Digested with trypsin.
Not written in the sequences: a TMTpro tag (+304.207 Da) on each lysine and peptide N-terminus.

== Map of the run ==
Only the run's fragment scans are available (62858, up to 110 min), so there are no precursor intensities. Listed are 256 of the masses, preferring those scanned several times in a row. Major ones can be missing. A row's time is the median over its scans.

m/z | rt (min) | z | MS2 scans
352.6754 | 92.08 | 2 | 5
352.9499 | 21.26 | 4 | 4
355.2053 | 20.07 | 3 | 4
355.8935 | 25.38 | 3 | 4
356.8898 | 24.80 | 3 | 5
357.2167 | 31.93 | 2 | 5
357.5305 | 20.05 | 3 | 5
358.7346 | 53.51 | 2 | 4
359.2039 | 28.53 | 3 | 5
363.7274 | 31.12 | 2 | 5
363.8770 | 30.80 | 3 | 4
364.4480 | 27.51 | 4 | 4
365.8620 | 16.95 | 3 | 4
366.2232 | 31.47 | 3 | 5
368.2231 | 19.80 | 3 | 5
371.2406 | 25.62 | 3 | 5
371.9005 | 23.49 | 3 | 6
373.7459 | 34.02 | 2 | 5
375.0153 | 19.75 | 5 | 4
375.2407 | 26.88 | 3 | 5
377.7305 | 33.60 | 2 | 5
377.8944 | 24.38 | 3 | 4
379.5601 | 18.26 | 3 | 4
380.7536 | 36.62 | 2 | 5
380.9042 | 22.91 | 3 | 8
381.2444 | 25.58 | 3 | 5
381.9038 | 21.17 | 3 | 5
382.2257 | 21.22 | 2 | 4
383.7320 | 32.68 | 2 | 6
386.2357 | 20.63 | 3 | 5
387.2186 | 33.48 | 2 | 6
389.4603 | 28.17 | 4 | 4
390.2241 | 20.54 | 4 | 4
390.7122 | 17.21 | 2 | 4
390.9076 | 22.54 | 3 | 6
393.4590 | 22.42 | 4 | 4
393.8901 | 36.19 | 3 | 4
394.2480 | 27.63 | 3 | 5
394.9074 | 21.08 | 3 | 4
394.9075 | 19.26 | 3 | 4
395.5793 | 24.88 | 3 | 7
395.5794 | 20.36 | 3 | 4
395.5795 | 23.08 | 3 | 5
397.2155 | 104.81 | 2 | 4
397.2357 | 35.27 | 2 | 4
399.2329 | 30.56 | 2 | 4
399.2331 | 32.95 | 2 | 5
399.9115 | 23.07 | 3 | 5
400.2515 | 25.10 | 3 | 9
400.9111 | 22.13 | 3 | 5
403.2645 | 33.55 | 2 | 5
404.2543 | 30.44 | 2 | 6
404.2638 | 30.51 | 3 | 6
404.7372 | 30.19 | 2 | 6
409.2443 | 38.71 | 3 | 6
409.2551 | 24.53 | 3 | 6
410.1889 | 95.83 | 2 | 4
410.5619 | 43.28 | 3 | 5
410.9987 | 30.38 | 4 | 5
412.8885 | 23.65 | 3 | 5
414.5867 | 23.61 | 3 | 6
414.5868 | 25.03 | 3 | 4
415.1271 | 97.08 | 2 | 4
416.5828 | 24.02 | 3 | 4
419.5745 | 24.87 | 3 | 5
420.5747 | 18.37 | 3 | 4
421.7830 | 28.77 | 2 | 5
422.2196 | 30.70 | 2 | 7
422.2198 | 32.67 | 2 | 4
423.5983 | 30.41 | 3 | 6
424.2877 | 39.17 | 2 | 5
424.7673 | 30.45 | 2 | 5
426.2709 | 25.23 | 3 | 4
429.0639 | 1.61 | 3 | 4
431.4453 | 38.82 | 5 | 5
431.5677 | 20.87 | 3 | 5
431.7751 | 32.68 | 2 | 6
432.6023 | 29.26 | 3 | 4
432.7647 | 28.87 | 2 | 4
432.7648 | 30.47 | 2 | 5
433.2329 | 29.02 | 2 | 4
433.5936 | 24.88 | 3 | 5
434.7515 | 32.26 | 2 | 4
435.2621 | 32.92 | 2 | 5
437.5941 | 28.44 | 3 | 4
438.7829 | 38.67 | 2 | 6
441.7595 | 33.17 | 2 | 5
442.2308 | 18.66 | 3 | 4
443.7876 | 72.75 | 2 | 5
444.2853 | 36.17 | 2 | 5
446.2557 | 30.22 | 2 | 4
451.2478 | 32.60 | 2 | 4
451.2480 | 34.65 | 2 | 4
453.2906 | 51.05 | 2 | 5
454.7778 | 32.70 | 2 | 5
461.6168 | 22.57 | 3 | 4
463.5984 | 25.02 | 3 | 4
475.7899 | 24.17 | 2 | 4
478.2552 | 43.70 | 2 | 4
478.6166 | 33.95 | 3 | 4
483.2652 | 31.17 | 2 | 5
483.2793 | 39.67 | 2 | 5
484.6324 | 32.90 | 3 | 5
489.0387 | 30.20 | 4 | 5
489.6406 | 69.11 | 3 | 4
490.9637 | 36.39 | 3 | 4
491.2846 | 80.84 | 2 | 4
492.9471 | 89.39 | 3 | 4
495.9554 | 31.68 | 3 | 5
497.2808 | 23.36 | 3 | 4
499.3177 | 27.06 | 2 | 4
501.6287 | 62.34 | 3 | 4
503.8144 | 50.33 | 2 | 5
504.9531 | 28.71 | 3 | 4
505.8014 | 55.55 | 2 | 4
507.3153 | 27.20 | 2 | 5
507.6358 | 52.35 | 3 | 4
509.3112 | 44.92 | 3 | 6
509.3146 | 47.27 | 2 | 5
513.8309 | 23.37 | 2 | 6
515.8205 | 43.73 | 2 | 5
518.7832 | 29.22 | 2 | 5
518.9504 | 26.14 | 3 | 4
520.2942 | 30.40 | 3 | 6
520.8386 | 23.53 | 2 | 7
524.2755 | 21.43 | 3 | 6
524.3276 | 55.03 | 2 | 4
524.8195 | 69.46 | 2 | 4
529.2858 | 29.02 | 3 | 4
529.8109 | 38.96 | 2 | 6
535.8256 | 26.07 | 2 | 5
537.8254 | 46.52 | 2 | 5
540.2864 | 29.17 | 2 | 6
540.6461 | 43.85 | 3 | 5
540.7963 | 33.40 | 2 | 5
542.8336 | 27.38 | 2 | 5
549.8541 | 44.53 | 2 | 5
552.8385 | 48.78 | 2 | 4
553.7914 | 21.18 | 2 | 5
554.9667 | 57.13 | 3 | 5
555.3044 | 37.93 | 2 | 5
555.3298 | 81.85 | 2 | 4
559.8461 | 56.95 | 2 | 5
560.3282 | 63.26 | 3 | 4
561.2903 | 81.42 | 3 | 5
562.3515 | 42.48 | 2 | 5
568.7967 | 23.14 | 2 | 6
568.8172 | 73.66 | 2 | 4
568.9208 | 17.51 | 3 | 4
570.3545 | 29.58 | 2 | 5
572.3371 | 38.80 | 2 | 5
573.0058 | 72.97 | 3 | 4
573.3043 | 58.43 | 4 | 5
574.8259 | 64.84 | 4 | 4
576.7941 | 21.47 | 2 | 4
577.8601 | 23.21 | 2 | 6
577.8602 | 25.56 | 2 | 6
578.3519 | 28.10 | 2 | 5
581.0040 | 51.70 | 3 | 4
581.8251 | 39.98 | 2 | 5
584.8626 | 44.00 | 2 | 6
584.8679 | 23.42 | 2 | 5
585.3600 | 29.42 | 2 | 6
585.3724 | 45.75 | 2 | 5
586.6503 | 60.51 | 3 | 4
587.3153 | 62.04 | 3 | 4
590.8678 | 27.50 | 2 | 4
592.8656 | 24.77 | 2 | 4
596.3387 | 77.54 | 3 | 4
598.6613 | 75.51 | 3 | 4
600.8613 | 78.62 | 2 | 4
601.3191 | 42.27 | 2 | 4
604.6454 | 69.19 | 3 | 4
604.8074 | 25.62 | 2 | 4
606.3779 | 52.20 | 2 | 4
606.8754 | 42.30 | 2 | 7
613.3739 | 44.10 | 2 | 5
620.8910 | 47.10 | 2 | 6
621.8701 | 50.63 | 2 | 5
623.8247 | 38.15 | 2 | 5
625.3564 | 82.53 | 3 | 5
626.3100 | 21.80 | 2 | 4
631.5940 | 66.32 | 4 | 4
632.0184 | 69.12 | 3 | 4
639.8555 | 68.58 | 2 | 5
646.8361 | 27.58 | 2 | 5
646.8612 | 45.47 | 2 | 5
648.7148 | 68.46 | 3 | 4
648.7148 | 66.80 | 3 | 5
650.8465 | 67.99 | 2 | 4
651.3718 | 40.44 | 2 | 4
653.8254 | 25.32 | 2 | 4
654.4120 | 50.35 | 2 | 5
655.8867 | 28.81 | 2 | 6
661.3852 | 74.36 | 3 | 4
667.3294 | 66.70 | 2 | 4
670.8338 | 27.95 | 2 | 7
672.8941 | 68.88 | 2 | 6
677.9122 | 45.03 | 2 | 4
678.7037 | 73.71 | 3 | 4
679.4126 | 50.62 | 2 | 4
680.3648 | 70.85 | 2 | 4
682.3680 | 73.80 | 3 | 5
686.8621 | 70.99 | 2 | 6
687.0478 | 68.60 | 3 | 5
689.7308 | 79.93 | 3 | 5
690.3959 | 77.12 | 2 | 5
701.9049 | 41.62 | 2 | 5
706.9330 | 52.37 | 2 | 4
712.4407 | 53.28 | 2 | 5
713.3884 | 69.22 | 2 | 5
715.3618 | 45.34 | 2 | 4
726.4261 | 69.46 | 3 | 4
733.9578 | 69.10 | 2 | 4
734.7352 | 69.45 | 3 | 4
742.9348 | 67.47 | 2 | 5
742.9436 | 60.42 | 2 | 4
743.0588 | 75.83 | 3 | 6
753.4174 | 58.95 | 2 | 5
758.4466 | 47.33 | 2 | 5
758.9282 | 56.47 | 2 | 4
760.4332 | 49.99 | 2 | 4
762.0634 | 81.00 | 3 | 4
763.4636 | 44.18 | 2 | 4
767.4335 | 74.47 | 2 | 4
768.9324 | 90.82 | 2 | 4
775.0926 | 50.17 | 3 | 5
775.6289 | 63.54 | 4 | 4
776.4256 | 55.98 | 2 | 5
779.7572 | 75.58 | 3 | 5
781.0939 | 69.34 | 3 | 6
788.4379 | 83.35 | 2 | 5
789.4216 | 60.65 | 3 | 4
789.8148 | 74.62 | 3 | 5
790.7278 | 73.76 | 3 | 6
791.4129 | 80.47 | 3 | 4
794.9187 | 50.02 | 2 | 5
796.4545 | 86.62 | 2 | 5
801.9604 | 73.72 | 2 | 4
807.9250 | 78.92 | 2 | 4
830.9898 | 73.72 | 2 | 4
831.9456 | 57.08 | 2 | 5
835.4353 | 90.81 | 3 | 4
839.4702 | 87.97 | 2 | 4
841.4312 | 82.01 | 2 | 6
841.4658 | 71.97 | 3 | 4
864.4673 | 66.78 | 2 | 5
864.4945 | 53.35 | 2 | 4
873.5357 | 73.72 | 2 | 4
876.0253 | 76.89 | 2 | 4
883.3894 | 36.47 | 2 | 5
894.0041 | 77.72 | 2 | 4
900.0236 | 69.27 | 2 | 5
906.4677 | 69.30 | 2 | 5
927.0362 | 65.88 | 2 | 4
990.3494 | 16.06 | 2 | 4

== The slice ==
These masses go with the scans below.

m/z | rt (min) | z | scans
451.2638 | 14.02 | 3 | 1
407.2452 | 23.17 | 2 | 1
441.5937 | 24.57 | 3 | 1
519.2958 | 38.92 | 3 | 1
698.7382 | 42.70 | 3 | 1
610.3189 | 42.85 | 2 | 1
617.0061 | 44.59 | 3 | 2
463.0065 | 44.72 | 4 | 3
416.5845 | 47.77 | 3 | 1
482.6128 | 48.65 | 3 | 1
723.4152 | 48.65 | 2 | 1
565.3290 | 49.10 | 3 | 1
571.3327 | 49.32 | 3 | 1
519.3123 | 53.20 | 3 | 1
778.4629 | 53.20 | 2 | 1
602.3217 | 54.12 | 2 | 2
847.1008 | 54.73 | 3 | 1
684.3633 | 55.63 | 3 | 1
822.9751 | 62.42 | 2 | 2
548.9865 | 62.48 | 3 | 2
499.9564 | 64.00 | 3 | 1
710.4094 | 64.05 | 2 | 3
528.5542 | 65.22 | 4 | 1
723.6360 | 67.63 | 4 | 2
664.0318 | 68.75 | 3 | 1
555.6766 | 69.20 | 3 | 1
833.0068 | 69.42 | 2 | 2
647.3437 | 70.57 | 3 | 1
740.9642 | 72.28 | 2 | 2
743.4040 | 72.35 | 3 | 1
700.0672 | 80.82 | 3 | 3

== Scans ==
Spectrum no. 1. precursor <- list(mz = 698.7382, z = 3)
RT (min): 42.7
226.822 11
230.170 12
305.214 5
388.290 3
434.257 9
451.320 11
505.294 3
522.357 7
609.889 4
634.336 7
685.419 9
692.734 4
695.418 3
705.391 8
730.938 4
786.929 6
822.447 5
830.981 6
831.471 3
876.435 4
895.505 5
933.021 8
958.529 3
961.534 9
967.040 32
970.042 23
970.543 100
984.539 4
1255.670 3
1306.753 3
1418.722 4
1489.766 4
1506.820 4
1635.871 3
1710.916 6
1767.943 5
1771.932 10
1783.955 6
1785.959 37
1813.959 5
Likeliest peptide: EAEAGNTKYAK
Certainty: 0.99
Next best: nothing close
Peaks accounted for: 451.320 -> y1, 522.357 -> y2, 685.419 -> y3, 609.889 -> y5^2, 695.418 -> y7^2, 730.938 -> y8^2, 830.981 -> y10^2, 434.257 -> b1, 505.294 -> b2, 634.336 -> b3, 876.435 -> b6, 705.391 -> b8^2, 786.929 -> b9^2, 822.447 -> b10^2, 692.734 -> prec-18^3, 305.214 -> intact tag

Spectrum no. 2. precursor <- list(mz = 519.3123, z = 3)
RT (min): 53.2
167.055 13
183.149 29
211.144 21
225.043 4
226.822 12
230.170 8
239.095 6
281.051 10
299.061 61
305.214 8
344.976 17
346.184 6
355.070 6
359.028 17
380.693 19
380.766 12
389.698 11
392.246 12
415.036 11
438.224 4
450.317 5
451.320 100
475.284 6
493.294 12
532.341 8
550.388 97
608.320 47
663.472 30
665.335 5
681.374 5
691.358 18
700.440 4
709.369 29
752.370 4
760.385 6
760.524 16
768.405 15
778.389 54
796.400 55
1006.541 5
Likeliest peptide: STDTSPLVK
Certainty: 0.75
Next best: STESSPLVK (confidence 0.25)
Different peptides fit this precursor.
Peaks accounted for (best match): 451.320 -> y1, 550.388 -> y2, 663.472 -> y3, 760.524 -> y4, 380.766 -> y4^2, 392.246 -> b1, 493.294 -> b2, 608.320 -> b3, 709.369 -> b4, 796.400 -> b5, 1006.541 -> b7, 475.284 -> b2-18, 691.358 -> b4-18, 778.389 -> b5-18, 681.374 -> a4, 768.405 -> a5, 183.149 -> int(PL-28), 211.144 -> int(PL), 305.214 -> intact tag

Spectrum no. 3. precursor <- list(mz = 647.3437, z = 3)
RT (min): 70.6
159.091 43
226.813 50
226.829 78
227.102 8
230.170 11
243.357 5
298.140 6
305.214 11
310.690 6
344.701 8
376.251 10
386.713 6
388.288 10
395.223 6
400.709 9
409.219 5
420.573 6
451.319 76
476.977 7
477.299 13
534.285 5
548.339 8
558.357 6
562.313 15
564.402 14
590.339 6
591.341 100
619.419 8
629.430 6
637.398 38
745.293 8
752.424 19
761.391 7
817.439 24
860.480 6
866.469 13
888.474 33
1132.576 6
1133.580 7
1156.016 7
Likeliest peptide: ATNPEAWNDWK
Certainty: 0.99
Next best: nothing close
Peaks accounted for: 451.319 -> y1, 637.398 -> y2, 752.424 -> y3, 866.469 -> y4, 376.251 -> b1, 477.299 -> b2, 591.341 -> b3, 817.439 -> b5, 888.474 -> b6, 310.690 -> y2-17^2, 860.480 -> a6, 227.102 -> int(PE), 298.140 -> int(PEA), 159.091 -> immonium W, 305.214 -> intact tag

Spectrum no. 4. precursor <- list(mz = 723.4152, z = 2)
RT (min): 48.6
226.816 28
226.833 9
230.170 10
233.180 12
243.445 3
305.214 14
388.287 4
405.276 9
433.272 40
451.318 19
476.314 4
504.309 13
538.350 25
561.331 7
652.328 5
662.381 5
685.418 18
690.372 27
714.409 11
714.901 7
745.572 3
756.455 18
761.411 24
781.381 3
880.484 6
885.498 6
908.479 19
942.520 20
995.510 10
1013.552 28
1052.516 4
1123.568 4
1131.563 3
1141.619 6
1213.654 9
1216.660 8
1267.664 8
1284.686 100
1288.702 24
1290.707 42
Likeliest peptide: QAGEAFSK
Certainty: 0.99
Next best: nothing close
Peaks accounted for: 451.318 -> y1, 538.350 -> y2, 685.418 -> y3, 756.455 -> y4, 885.498 -> y5, 942.520 -> y6, 1013.552 -> y7, 433.272 -> b1, 504.309 -> b2, 561.331 -> b3, 690.372 -> b4, 761.411 -> b5, 908.479 -> b6, 995.510 -> b7, 405.276 -> a1, 476.314 -> a2, 662.381 -> a4, 880.484 -> a6, 714.409 -> prec-18^2, 714.901 -> prec-17^2, 305.214 -> intact tag

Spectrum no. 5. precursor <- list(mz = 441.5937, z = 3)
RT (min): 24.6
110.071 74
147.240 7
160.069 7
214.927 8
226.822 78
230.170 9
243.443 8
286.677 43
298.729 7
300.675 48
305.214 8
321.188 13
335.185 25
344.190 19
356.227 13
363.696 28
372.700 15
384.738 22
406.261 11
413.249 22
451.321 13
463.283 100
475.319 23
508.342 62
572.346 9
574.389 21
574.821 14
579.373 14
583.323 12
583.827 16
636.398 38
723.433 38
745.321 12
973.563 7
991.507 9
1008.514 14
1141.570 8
Likeliest peptide: TGHSGAGK
Certainty: 0.99
Next best: nothing close
Peaks accounted for: 451.321 -> y1, 508.342 -> y2, 579.373 -> y3, 636.398 -> y4, 723.433 -> y5, 406.261 -> b1, 463.283 -> b2, 300.675 -> b3^2, 344.190 -> b4^2, 372.700 -> b5^2, 335.185 -> b4-18^2, 363.696 -> b5-18^2, 572.346 -> a3, 110.071 -> immonium H, 305.214 -> intact tag

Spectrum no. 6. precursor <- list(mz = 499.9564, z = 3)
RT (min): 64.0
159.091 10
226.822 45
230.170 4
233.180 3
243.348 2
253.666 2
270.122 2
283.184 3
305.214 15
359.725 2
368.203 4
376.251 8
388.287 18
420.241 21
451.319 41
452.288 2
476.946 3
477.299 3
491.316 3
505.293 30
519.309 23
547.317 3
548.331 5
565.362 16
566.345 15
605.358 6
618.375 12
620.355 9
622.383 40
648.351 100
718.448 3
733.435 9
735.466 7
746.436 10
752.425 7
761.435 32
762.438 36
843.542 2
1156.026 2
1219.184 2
Likeliest peptide: AELQWDK
Certainty: 0.70
Next best: AEIQWDK (confidence 0.30)
Leucine and isoleucine cannot be told apart here.
Peaks accounted for (best match): 451.319 -> y1, 566.345 -> y2, 752.425 -> y3, 376.251 -> b1, 505.293 -> b2, 618.375 -> b3, 746.436 -> b4, 548.331 -> y2-18, 368.203 -> y3-17^2, 477.299 -> a2, 159.091 -> immonium W, 305.214 -> intact tag
Probably co-isolated: DVEILGNK, charge 3, m/z 499.30; its peaks: 519.309 -> b2, 565.362 -> y2, 622.383 -> y3, 648.351 -> b3, 735.466 -> y4, 761.435 -> b4

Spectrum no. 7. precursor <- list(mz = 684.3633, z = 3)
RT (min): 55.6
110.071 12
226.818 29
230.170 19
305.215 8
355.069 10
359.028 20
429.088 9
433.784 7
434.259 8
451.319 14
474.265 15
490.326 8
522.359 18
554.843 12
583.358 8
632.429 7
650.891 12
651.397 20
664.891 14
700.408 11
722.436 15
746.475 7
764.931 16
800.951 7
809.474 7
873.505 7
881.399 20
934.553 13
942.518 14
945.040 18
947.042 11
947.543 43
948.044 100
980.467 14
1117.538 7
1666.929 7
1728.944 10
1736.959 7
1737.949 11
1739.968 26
Likeliest peptide: ITINTSHVEYDTPTR
Certainty: 0.90
Next best: nothing close
Peaks accounted for: 474.265 -> y4, 881.399 -> y7, 980.467 -> y8, 632.429 -> b3, 746.475 -> b4, 934.553 -> b6, 110.071 -> immonium H, 305.215 -> intact tag

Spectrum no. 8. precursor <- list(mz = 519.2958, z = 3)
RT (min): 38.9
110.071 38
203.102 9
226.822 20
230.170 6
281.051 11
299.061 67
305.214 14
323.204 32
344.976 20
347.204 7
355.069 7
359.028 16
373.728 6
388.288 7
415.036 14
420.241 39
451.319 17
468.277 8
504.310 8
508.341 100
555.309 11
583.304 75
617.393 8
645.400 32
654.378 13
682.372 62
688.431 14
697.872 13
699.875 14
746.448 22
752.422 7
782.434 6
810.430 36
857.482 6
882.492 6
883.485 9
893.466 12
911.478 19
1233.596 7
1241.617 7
Likeliest peptide: DYVQTHGK
Certainty: 0.99
Next best: nothing close
Peaks accounted for: 451.319 -> y1, 508.341 -> y2, 645.400 -> y3, 323.204 -> y3^2, 746.448 -> y4, 373.728 -> y4^2, 420.241 -> b1, 583.304 -> b2, 682.372 -> b3, 810.430 -> b4, 911.478 -> b5, 857.482 -> y5-17, 893.466 -> b5-18, 555.309 -> a2, 654.378 -> a3, 782.434 -> a4, 883.485 -> a5, 110.071 -> immonium H, 305.214 -> intact tag

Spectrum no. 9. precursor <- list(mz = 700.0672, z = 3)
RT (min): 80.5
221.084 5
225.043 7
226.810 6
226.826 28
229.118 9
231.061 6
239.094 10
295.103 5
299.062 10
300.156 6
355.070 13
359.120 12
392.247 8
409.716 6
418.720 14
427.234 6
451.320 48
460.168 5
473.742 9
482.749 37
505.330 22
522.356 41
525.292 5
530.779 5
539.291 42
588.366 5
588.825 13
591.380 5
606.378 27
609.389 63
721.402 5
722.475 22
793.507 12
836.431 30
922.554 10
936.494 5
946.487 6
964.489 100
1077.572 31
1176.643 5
Likeliest peptide: SLTN[Deamidated]DQIVEALSAK
Certainty: 0.99
Next best: nothing close
Peaks accounted for: 451.320 -> y1, 522.356 -> y2, 609.389 -> y3, 722.475 -> y4, 793.507 -> y5, 922.554 -> y6, 392.247 -> b1, 505.330 -> b2, 606.378 -> b3, 721.402 -> b4, 836.431 -> b5, 964.489 -> b6, 1077.572 -> b7, 1176.643 -> b8, 591.380 -> y3-18, 588.366 -> b3-18, 946.487 -> b6-18, 936.494 -> a6, 229.118 -> int(VE), 231.061 -> int(N[Deamidated]D), 300.156 -> int(VEA), 359.120 -> int(N[Deamidated]DQ), 460.168 -> int(TN[Deamidated]DQ)

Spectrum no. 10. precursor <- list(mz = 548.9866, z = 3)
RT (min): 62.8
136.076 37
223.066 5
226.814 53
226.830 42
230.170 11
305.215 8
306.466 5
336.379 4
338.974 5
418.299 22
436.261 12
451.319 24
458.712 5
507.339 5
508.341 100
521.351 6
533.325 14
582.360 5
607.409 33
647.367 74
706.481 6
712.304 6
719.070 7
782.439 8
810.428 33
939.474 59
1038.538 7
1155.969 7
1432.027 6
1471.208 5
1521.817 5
Likeliest peptide: IDNYEVVGK
Certainty: 0.99
Next best: nothing close
Peaks accounted for: 451.319 -> y1, 508.341 -> y2, 607.409 -> y3, 706.481 -> y4, 418.299 -> b1, 533.325 -> b2, 647.367 -> b3, 810.428 -> b4, 939.474 -> b5, 1038.538 -> b6, 782.439 -> a4, 136.076 -> immonium Y, 305.215 -> intact tag

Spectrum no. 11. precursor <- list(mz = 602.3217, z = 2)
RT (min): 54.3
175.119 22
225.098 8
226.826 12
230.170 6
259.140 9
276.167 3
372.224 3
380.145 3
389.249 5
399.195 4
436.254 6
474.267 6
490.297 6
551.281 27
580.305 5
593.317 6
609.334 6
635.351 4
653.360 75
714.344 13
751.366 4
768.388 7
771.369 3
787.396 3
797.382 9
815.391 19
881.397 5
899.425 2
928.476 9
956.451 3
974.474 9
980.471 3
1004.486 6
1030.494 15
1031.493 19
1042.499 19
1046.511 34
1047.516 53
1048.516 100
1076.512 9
Likeliest peptide: MDYTLTR
Certainty: 0.99
Next best: nothing close
Peaks accounted for: 175.119 -> y1, 276.167 -> y2, 389.249 -> y3, 490.297 -> y4, 653.360 -> y5, 768.388 -> y6, 436.254 -> b1, 551.281 -> b2, 714.344 -> b3, 815.391 -> b4, 928.476 -> b5, 259.140 -> y2-17, 372.224 -> y3-17, 635.351 -> y5-18, 751.366 -> y6-17, 797.382 -> b4-18, 787.396 -> a4, 593.317 -> prec-18^2, 380.145 -> int(DYT)

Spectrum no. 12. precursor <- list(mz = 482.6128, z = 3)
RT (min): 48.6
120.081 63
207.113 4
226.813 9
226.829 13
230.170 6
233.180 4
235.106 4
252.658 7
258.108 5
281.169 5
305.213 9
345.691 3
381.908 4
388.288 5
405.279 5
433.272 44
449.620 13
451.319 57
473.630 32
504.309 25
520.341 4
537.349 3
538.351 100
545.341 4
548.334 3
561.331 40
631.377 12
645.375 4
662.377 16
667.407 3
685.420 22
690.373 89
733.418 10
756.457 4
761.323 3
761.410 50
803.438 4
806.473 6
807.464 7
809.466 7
Same neutral mass as scan 4, in a different charge state and at about the same time. The peaks in common include that scan's b2, b3, b4, b5, y1, y2, y3 and y4.
Likeliest peptide: QAGEAFSK
Certainty: 0.99
Next best: nothing close
Peaks accounted for: 451.319 -> y1, 538.351 -> y2, 685.420 -> y3, 756.457 -> y4, 433.272 -> b1, 504.309 -> b2, 561.331 -> b3, 690.373 -> b4, 761.410 -> b5, 520.341 -> y2-18, 667.407 -> y3-18, 405.279 -> a1, 662.377 -> a4, 733.418 -> a5, 207.113 -> int(FS-28), 235.106 -> int(FS), 258.108 -> int(AGE), 120.081 -> immonium F, 305.213 -> intact tag

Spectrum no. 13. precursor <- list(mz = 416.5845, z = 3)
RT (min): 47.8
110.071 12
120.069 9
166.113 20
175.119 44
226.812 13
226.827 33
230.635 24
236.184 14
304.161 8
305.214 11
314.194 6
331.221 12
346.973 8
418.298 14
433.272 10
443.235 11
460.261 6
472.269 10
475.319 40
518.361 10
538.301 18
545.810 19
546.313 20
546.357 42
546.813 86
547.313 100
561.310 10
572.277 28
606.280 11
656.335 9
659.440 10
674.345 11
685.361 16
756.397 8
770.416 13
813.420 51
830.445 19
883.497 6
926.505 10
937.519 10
Likeliest peptide: LGALEERR
Certainty: 0.99
Next best: nothing close
Peaks accounted for: 175.119 -> y1, 331.221 -> y2, 166.113 -> y2^2, 460.261 -> y3, 230.635 -> y3^2, 830.445 -> y7, 418.298 -> b1, 475.319 -> b2, 546.357 -> b3, 659.440 -> b4, 314.194 -> y2-17, 443.235 -> y3-17, 572.277 -> y4-17, 685.361 -> y5-17, 756.397 -> y6-17, 813.420 -> y7-17, 518.361 -> a3, 305.214 -> intact tag

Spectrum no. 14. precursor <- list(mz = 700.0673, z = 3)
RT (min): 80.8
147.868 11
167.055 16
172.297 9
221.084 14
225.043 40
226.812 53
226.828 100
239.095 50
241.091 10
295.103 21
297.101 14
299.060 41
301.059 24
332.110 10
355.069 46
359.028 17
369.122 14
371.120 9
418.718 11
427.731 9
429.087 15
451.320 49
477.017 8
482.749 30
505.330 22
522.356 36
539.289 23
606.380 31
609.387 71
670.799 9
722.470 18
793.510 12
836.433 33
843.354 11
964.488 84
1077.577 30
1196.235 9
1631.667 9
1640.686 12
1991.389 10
The same precursor as scan 9 and at about the same time. Shared peaks include that scan's b5, b6, b7, y1, y2, y3, y4 and y5.
Likeliest peptide: SLTN[Deamidated]DQIVEALSAK
Certainty: 0.95
Next best: nothing close
Peaks accounted for: 451.320 -> y1, 522.356 -> y2, 609.387 -> y3, 722.470 -> y4, 793.510 -> y5, 505.330 -> b2, 606.380 -> b3, 836.433 -> b5, 964.488 -> b6, 1077.577 -> b7, 332.110 -> int(TN[Deamidated]D)

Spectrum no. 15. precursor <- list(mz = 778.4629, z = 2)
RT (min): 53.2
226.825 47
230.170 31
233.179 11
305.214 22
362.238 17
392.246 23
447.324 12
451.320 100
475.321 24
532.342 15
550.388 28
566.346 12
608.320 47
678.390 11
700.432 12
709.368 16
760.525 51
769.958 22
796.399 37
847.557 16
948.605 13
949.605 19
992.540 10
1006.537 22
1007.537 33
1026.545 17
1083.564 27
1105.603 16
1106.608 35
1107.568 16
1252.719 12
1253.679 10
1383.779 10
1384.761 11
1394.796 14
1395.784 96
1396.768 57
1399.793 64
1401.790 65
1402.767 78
Likeliest peptide: STDTSPLVK
Certainty: 0.99
Next best: nothing close
Peaks accounted for: 451.320 -> y1, 550.388 -> y2, 760.525 -> y4, 847.557 -> y5, 948.605 -> y6, 392.246 -> b1, 608.320 -> b3, 709.368 -> b4, 796.399 -> b5, 1006.537 -> b7, 1105.603 -> b8, 305.214 -> intact tag
Probably co-isolated: GIGPAYEDK, charge 2, m/z 779.44; its peaks: 475.321 -> b2, 532.342 -> b3, 566.346 -> y2, 700.432 -> b5, 992.540 -> b7, 1026.545 -> y6, 1083.564 -> y7, 1107.568 -> b8

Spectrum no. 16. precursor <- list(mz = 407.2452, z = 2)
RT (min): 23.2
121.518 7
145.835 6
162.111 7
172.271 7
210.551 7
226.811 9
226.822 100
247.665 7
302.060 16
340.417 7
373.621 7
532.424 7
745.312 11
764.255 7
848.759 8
Likeliest peptide: unknown

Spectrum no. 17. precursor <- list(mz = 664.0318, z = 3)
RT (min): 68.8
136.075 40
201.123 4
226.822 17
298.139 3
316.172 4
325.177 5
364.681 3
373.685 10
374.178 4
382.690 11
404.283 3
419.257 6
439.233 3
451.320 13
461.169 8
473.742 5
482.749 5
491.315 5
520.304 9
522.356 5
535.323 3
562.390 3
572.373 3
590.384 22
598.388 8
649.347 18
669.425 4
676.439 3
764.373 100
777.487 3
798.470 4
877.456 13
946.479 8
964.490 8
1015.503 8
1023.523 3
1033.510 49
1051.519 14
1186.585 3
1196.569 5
Likeliest peptide: VSVPTM[Oxidation]DAAEAFK
Certainty: 0.90
Next best: nothing close
Peaks accounted for: 451.320 -> y1, 598.388 -> y2, 669.425 -> y3, 798.470 -> y4, 404.283 -> b1, 491.315 -> b2, 590.384 -> b3, 572.373 -> b3-18, 562.390 -> a3

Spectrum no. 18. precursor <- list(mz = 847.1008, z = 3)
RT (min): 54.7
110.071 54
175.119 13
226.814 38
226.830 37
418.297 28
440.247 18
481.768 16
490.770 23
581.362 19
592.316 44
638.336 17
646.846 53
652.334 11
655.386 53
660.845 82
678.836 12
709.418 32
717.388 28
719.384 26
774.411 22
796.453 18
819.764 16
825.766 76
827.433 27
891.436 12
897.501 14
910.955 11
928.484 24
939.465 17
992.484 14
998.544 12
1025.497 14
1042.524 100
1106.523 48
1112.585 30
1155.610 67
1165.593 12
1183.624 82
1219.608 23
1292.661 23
Likeliest peptide: IYQSTTNAHINTGDGVGM[Oxidation]AIR
Certainty: 0.50
Next best: IYQSTTNAHINTGDGVGM[Oxidation]ALR (confidence 0.50)
Leucine and isoleucine cannot be told apart here.
Peaks accounted for (best match): 175.119 -> y1, 719.384 -> y7, 891.436 -> y9, 992.484 -> y10, 1106.523 -> y11, 1219.608 -> y12, 678.836 -> y13^2, 418.297 -> b1, 581.362 -> b2, 709.418 -> b3, 796.453 -> b4, 897.501 -> b5, 998.544 -> b6, 1112.585 -> b7, 1183.624 -> b8, 660.845 -> b9^2, 717.388 -> b10^2, 774.411 -> b11^2, 910.955 -> b14^2, 939.465 -> b15^2, 655.386 -> y7-64, 827.433 -> y9-64, 928.484 -> y10-64, 1042.524 -> y11-64, 1155.610 -> y12-64, 1292.661 -> y13-64, 652.334 -> b9-17^2, 825.766 -> prec-64^3, 110.071 -> immonium H

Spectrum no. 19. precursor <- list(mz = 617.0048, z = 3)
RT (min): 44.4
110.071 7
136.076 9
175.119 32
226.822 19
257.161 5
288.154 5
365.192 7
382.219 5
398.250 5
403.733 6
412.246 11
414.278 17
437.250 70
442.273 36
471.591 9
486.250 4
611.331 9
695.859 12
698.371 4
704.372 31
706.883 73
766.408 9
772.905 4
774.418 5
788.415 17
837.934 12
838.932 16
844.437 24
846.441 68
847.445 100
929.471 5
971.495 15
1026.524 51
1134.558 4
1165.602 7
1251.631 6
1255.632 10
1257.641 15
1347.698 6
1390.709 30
Likeliest peptide: HPQRPYTLDYVR
Certainty: 0.99
Next best: nothing close
Peaks accounted for: 175.119 -> y1, 437.250 -> y3, 766.408 -> y6, 929.471 -> y7, 1026.524 -> y8, 704.372 -> y11^2, 442.273 -> b1, 412.246 -> b4^2, 706.883 -> b9^2, 788.415 -> b10^2, 257.161 -> y2-17, 1165.602 -> y9-17, 1390.709 -> y11-17, 695.859 -> y11-17^2, 403.733 -> b4-17^2, 698.371 -> b9-17^2, 414.278 -> a1, 611.331 -> prec-17^3, 382.219 -> int(PQR), 110.071 -> immonium H, 136.076 -> immonium Y

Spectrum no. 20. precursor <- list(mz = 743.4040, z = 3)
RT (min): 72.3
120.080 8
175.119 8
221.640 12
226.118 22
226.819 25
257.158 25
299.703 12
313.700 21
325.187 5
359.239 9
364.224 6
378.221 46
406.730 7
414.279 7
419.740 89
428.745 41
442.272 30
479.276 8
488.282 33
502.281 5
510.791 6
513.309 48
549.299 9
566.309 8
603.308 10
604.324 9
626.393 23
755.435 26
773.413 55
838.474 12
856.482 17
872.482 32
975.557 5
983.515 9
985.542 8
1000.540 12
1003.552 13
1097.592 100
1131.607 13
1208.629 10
Likeliest peptide: HALETFQPQVGLDEALR
Certainty: 0.99
Next best: nothing close
Peaks accounted for: 175.119 -> y1, 359.239 -> y3, 488.282 -> y4, 603.308 -> y5, 773.413 -> y7, 872.482 -> y8, 1000.540 -> y9, 1097.592 -> y10, 549.299 -> y10^2, 442.272 -> b1, 221.640 -> b1^2, 513.309 -> b2, 257.158 -> b2^2, 626.393 -> b3, 313.700 -> b3^2, 755.435 -> b4, 378.221 -> b4^2, 856.482 -> b5, 428.745 -> b5^2, 1003.552 -> b6, 502.281 -> b6^2, 1131.607 -> b7, 566.309 -> b7^2, 983.515 -> y9-17, 1208.629 -> y11-17, 604.324 -> y11-18^2, 838.474 -> b5-18, 419.740 -> b5-18^2, 985.542 -> b6-18, 414.279 -> a1, 975.557 -> a6, 226.118 -> int(QP), 325.187 -> int(PQV), 120.080 -> immonium F

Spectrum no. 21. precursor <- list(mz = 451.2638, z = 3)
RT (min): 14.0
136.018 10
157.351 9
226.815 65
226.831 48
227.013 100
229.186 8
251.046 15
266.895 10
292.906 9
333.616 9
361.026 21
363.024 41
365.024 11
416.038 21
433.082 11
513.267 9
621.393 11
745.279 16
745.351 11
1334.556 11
Likeliest peptide: no confident match

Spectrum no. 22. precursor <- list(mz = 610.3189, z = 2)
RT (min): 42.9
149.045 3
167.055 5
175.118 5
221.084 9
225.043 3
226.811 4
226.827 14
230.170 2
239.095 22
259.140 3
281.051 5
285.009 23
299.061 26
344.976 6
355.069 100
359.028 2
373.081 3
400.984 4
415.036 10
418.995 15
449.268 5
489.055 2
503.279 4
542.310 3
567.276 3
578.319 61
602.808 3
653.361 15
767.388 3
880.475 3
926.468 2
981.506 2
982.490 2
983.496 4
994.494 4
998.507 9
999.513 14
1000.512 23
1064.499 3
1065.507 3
Relative to scan 11, this peptide measures about 15.99 Da heavier. Recurring here: scan 11's y1 and y5. Shifted by that mass: that scan's b2 to 567.276.
Likeliest peptide: M[Oxidation]DYTLTR
Certainty: 0.90
Next best: nothing close
Peaks accounted for: 175.118 -> y1, 653.361 -> y5, 567.276 -> b2, 259.140 -> y2-17, 503.279 -> b2-64, 767.388 -> b4-64, 880.475 -> b5-64, 926.468 -> b5-18, 578.319 -> prec-64^2

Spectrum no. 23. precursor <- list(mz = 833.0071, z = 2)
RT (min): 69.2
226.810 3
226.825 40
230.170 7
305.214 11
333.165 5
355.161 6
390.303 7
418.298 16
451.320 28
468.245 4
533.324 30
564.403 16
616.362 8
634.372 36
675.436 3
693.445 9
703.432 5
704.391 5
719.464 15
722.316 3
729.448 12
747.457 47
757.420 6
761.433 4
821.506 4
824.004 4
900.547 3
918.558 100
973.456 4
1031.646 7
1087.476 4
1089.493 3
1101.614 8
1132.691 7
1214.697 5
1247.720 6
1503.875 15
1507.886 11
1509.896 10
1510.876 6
Likeliest peptide: IDTIPQEIK
Certainty: 0.99
Next best: nothing close
Peaks accounted for: 451.320 -> y1, 564.403 -> y2, 693.445 -> y3, 821.506 -> y4, 918.558 -> y5, 1031.646 -> y6, 1132.691 -> y7, 1247.720 -> y8, 418.298 -> b1, 533.324 -> b2, 634.372 -> b3, 747.457 -> b4, 1101.614 -> b7, 1214.697 -> b8, 675.436 -> y3-18, 900.547 -> y5-18, 616.362 -> b3-18, 729.448 -> b4-18, 390.303 -> a1, 719.464 -> a4, 824.004 -> prec-18^2, 355.161 -> int(PQE), 468.245 -> int(IPQE), 305.214 -> intact tag

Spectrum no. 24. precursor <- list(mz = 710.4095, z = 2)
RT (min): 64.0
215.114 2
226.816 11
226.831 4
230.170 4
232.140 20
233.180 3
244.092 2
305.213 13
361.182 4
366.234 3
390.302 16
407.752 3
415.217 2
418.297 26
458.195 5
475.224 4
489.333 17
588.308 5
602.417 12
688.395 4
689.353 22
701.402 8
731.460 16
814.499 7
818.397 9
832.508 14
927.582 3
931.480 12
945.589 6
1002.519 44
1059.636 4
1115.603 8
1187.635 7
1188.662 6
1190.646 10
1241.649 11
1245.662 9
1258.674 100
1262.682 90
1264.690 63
Likeliest peptide: IAIETLNEGR
Certainty: 0.99
Next best: nothing close
Peaks accounted for: 232.140 -> y2, 361.182 -> y3, 475.224 -> y4, 588.308 -> y5, 689.353 -> y6, 818.397 -> y7, 931.480 -> y8, 1002.519 -> y9, 418.297 -> b1, 489.333 -> b2, 602.417 -> b3, 731.460 -> b4, 832.508 -> b5, 945.589 -> b6, 1059.636 -> b7, 215.114 -> y2-17, 458.195 -> y4-17, 814.499 -> b5-18, 927.582 -> b6-18, 390.302 -> a1, 701.402 -> prec-18^2, 244.092 -> int(NE), 415.217 -> int(AIET), 305.213 -> intact tag

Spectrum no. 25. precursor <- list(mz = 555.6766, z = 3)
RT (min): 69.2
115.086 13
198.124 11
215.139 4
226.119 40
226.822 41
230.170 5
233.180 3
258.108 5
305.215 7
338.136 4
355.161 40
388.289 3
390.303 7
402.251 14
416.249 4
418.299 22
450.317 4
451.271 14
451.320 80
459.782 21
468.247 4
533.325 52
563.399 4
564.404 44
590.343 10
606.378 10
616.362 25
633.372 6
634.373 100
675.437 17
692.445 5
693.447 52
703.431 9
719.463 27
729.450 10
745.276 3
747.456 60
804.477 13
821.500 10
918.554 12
Same neutral mass as scan 23, in a different charge state and at about the same time. The peaks in common include scan 23's b2, b3, b4, y1, y2, y3, y4 and y5.
Likeliest peptide: IDTIPQEIK
Certainty: 0.90
Next best: nothing close
Peaks accounted for: 451.320 -> y1, 564.404 -> y2, 693.447 -> y3, 821.500 -> y4, 918.554 -> y5, 459.782 -> y5^2, 418.299 -> b1, 533.325 -> b2, 634.373 -> b3, 747.456 -> b4, 675.437 -> y3-18, 804.477 -> y4-17, 402.251 -> y4-18^2, 451.271 -> y5-17^2, 616.362 -> b3-18, 729.450 -> b4-18, 390.303 -> a1, 606.378 -> a3, 719.463 -> a4, 198.124 -> int(PQ-28), 215.139 -> int(TI), 226.119 -> int(PQ), 258.108 -> int(QE), 355.161 -> int(PQE), 468.247 -> int(IPQE), 305.215 -> intact tag

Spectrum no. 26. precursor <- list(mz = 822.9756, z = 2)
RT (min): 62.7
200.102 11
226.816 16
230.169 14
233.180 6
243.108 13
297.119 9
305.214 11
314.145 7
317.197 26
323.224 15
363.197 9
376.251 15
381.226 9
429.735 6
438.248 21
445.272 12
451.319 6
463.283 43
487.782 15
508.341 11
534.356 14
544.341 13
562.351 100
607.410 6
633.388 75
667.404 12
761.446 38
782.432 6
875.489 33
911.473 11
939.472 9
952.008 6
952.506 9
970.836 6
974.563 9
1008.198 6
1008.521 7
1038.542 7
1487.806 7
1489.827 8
Same neutral mass as scan 10, in a different charge state and at about the same time. The peaks in common include that scan's b5, b6, y1, y2 and y3.
Likeliest peptide: IDNYEVVGK
Certainty: 0.90
Next best: nothing close
Peaks accounted for: 451.319 -> y1, 508.341 -> y2, 607.410 -> y3, 939.472 -> b5, 1038.542 -> b6, 911.473 -> a5, 305.214 -> intact tag

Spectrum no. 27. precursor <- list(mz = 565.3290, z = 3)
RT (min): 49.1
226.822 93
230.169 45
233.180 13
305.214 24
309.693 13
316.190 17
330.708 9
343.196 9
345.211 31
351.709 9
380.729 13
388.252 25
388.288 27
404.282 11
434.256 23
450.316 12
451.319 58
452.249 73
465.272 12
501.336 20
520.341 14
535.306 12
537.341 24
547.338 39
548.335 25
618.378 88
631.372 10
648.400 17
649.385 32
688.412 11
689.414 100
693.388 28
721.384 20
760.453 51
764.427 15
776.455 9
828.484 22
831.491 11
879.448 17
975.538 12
Likeliest peptide: EIAAAASGAQS[Dehydrated]K
Certainty: 0.90
Next best: nothing close
Peaks accounted for: 451.319 -> y1, 520.341 -> y2, 648.400 -> y3, 776.455 -> y5, 434.256 -> b1, 547.338 -> b2, 618.378 -> b3, 689.414 -> b4, 760.453 -> b5, 831.491 -> b6, 975.538 -> b8, 631.372 -> y3-17, 316.190 -> y3-17^2, 351.709 -> y4-17^2, 305.214 -> intact tag

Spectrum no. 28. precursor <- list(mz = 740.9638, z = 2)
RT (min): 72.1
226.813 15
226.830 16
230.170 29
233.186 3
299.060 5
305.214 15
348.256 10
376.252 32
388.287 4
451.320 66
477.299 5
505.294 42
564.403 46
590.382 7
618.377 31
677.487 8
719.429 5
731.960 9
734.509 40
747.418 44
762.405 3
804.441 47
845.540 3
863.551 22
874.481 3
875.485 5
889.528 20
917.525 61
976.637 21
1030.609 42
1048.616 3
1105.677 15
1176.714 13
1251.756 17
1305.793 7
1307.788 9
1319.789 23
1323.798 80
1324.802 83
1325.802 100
Likeliest peptide: AELEGIIK
Certainty: 0.99
Next best: nothing close
Peaks accounted for: 451.320 -> y1, 564.403 -> y2, 677.487 -> y3, 734.509 -> y4, 863.551 -> y5, 976.637 -> y6, 1105.677 -> y7, 376.252 -> b1, 505.294 -> b2, 618.377 -> b3, 747.418 -> b4, 804.441 -> b5, 917.525 -> b6, 1030.609 -> b7, 845.540 -> y5-18, 348.256 -> a1, 477.299 -> a2, 590.382 -> a3, 719.429 -> a4, 889.528 -> a6, 731.960 -> prec-18^2, 305.214 -> intact tag

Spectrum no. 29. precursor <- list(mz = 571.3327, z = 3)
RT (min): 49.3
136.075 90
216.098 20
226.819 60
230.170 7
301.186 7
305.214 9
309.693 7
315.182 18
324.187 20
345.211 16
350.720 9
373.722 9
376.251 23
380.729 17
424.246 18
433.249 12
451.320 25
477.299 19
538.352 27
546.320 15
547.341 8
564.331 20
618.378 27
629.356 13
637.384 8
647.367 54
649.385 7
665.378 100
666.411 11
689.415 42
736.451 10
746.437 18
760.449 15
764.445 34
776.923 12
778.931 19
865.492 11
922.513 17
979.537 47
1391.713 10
Relative to scan 27, the neutral mass is about 18.01 Da heavier. The peaks in common include scan 27's b2, b3, b4, b5 and y1. Shifted by that mass: scan 27's y2 to 538.352, y3 to 666.411.
Likeliest peptide: EIAAAASGAQSK
Certainty: 0.99
Next best: nothing close
Peaks accounted for: 451.320 -> y1, 538.352 -> y2, 666.411 -> y3, 547.341 -> b2, 618.378 -> b3, 689.415 -> b4, 760.449 -> b5, 649.385 -> y3-17, 305.214 -> intact tag

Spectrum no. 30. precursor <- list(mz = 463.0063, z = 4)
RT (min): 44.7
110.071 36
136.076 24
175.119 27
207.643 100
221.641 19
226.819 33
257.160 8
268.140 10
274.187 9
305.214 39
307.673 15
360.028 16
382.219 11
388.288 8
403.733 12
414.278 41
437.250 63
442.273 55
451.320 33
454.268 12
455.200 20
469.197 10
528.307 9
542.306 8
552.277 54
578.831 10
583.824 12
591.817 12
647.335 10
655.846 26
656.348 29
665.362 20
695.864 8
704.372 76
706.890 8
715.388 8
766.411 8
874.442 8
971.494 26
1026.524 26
The same neutral mass as scan 19, in a different charge state and at about the same time. Recurring here: scan 19's b1, b9^2, y1, y3, y6, y8 and y11^2.
Likeliest peptide: HPQRPYTLDYVR
Certainty: 0.99
Next best: nothing close
Peaks accounted for: 175.119 -> y1, 274.187 -> y2, 437.250 -> y3, 552.277 -> y4, 665.362 -> y5, 766.411 -> y6, 1026.524 -> y8, 591.817 -> y9^2, 655.846 -> y10^2, 704.372 -> y11^2, 442.273 -> b1, 221.641 -> b1^2, 542.306 -> b6^2, 706.890 -> b9^2, 257.160 -> y2-17, 647.335 -> y10-17^2, 695.864 -> y11-17^2, 403.733 -> b4-17^2, 583.824 -> b7-18^2, 414.278 -> a1, 382.219 -> int(PQR), 110.071 -> immonium H, 136.076 -> immonium Y, 305.214 -> intact tag, 656.348 -> y10^2 M+1

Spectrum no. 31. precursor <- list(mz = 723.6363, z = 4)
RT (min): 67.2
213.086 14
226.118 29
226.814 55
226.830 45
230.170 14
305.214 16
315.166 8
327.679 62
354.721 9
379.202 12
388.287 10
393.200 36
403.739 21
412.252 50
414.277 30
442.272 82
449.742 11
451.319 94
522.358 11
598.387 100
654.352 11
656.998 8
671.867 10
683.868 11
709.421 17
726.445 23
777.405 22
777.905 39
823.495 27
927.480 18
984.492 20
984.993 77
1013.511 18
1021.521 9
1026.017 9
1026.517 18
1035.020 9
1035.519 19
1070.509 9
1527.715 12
Likeliest peptide: HPDMLTSVRPN[Deamidated]GLEDTPQFK
Certainty: 0.90
Next best: nothing close
Peaks accounted for: 451.319 -> y1, 598.387 -> y2, 726.445 -> y3, 823.495 -> y4, 412.252 -> y4^2, 442.272 -> b1, 654.352 -> b3, 327.679 -> b3^2, 393.200 -> b4^2, 449.742 -> b5^2, 777.405 -> b11^2, 984.492 -> b15^2, 1035.020 -> b16^2, 709.421 -> y3-17, 403.739 -> y4-17^2, 1026.017 -> b16-18^2, 414.277 -> a1, 213.086 -> int(PD), 226.118 -> int(PQ), 305.214 -> intact tag, 777.905 -> b11^2 M+1, 1026.517 -> b16-18^2 M+1, 1035.519 -> b16^2 M+1

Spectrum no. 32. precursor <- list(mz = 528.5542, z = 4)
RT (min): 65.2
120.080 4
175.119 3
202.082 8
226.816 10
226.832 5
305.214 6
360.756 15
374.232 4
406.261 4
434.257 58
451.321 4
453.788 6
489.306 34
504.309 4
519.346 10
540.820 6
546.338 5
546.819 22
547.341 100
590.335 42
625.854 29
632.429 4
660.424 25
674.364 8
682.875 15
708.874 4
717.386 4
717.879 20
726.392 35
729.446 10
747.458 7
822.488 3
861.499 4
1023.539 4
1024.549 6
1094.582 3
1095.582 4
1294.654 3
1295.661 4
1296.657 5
Likeliest peptide: ELISNASDAADKLR
Certainty: 0.99
Next best: nothing close
Peaks accounted for: 175.119 -> y1, 360.756 -> y3^2, 453.788 -> y5^2, 489.306 -> y6^2, 546.819 -> y7^2, 590.335 -> y8^2, 625.854 -> y9^2, 682.875 -> y10^2, 726.392 -> y11^2, 434.257 -> b1, 547.341 -> b2, 660.424 -> b3, 747.458 -> b4, 861.499 -> b5, 674.364 -> y10-17^2, 717.386 -> y11-18^2, 717.879 -> y11-17^2, 729.446 -> b4-18, 406.261 -> a1, 519.346 -> a2, 632.429 -> a3, 202.082 -> int(SN), 305.214 -> intact tag

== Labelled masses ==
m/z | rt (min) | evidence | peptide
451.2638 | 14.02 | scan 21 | no label
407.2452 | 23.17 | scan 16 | no label
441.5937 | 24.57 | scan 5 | TGHSGAGK
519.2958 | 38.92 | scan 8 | DYVQTHGK
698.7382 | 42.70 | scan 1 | EAEAGNTKYAK
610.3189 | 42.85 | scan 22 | M[Oxidation]DYTLTR
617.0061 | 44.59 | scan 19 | HPQRPYTLDYVR
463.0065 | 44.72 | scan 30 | HPQRPYTLDYVR
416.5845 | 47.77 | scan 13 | LGALEERR
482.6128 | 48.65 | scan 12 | QAGEAFSK
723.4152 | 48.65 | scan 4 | QAGEAFSK
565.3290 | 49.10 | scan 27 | EIAAAASGAQS[Dehydrated]K
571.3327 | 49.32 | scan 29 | EIAAAASGAQSK
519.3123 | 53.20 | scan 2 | STDTSPLVK (uncertain)
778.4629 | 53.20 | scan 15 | STDTSPLVK
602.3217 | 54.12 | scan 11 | MDYTLTR
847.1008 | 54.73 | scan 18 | IYQSTTNAHINTGDGVGM[Oxidation]AIR (I or L uncertain)
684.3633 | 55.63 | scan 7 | ITINTSHVEYDTPTR
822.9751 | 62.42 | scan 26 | IDNYEVVGK
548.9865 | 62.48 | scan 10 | IDNYEVVGK
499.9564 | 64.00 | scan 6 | AELQWDK (I or L uncertain)
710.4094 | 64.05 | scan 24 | IAIETLNEGR
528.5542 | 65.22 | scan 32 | ELISNASDAADKLR
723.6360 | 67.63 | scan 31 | HPDMLTSVRPN[Deamidated]GLEDTPQFK
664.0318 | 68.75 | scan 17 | VSVPTM[Oxidation]DAAEAFK
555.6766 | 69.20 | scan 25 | IDTIPQEIK
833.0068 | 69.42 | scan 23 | IDTIPQEIK
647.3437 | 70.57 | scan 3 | ATNPEAWNDWK
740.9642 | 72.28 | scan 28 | AELEGIIK
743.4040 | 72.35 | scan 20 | HALETFQPQVGLDEALR
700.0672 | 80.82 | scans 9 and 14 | SLTN[Deamidated]DQIVEALSAK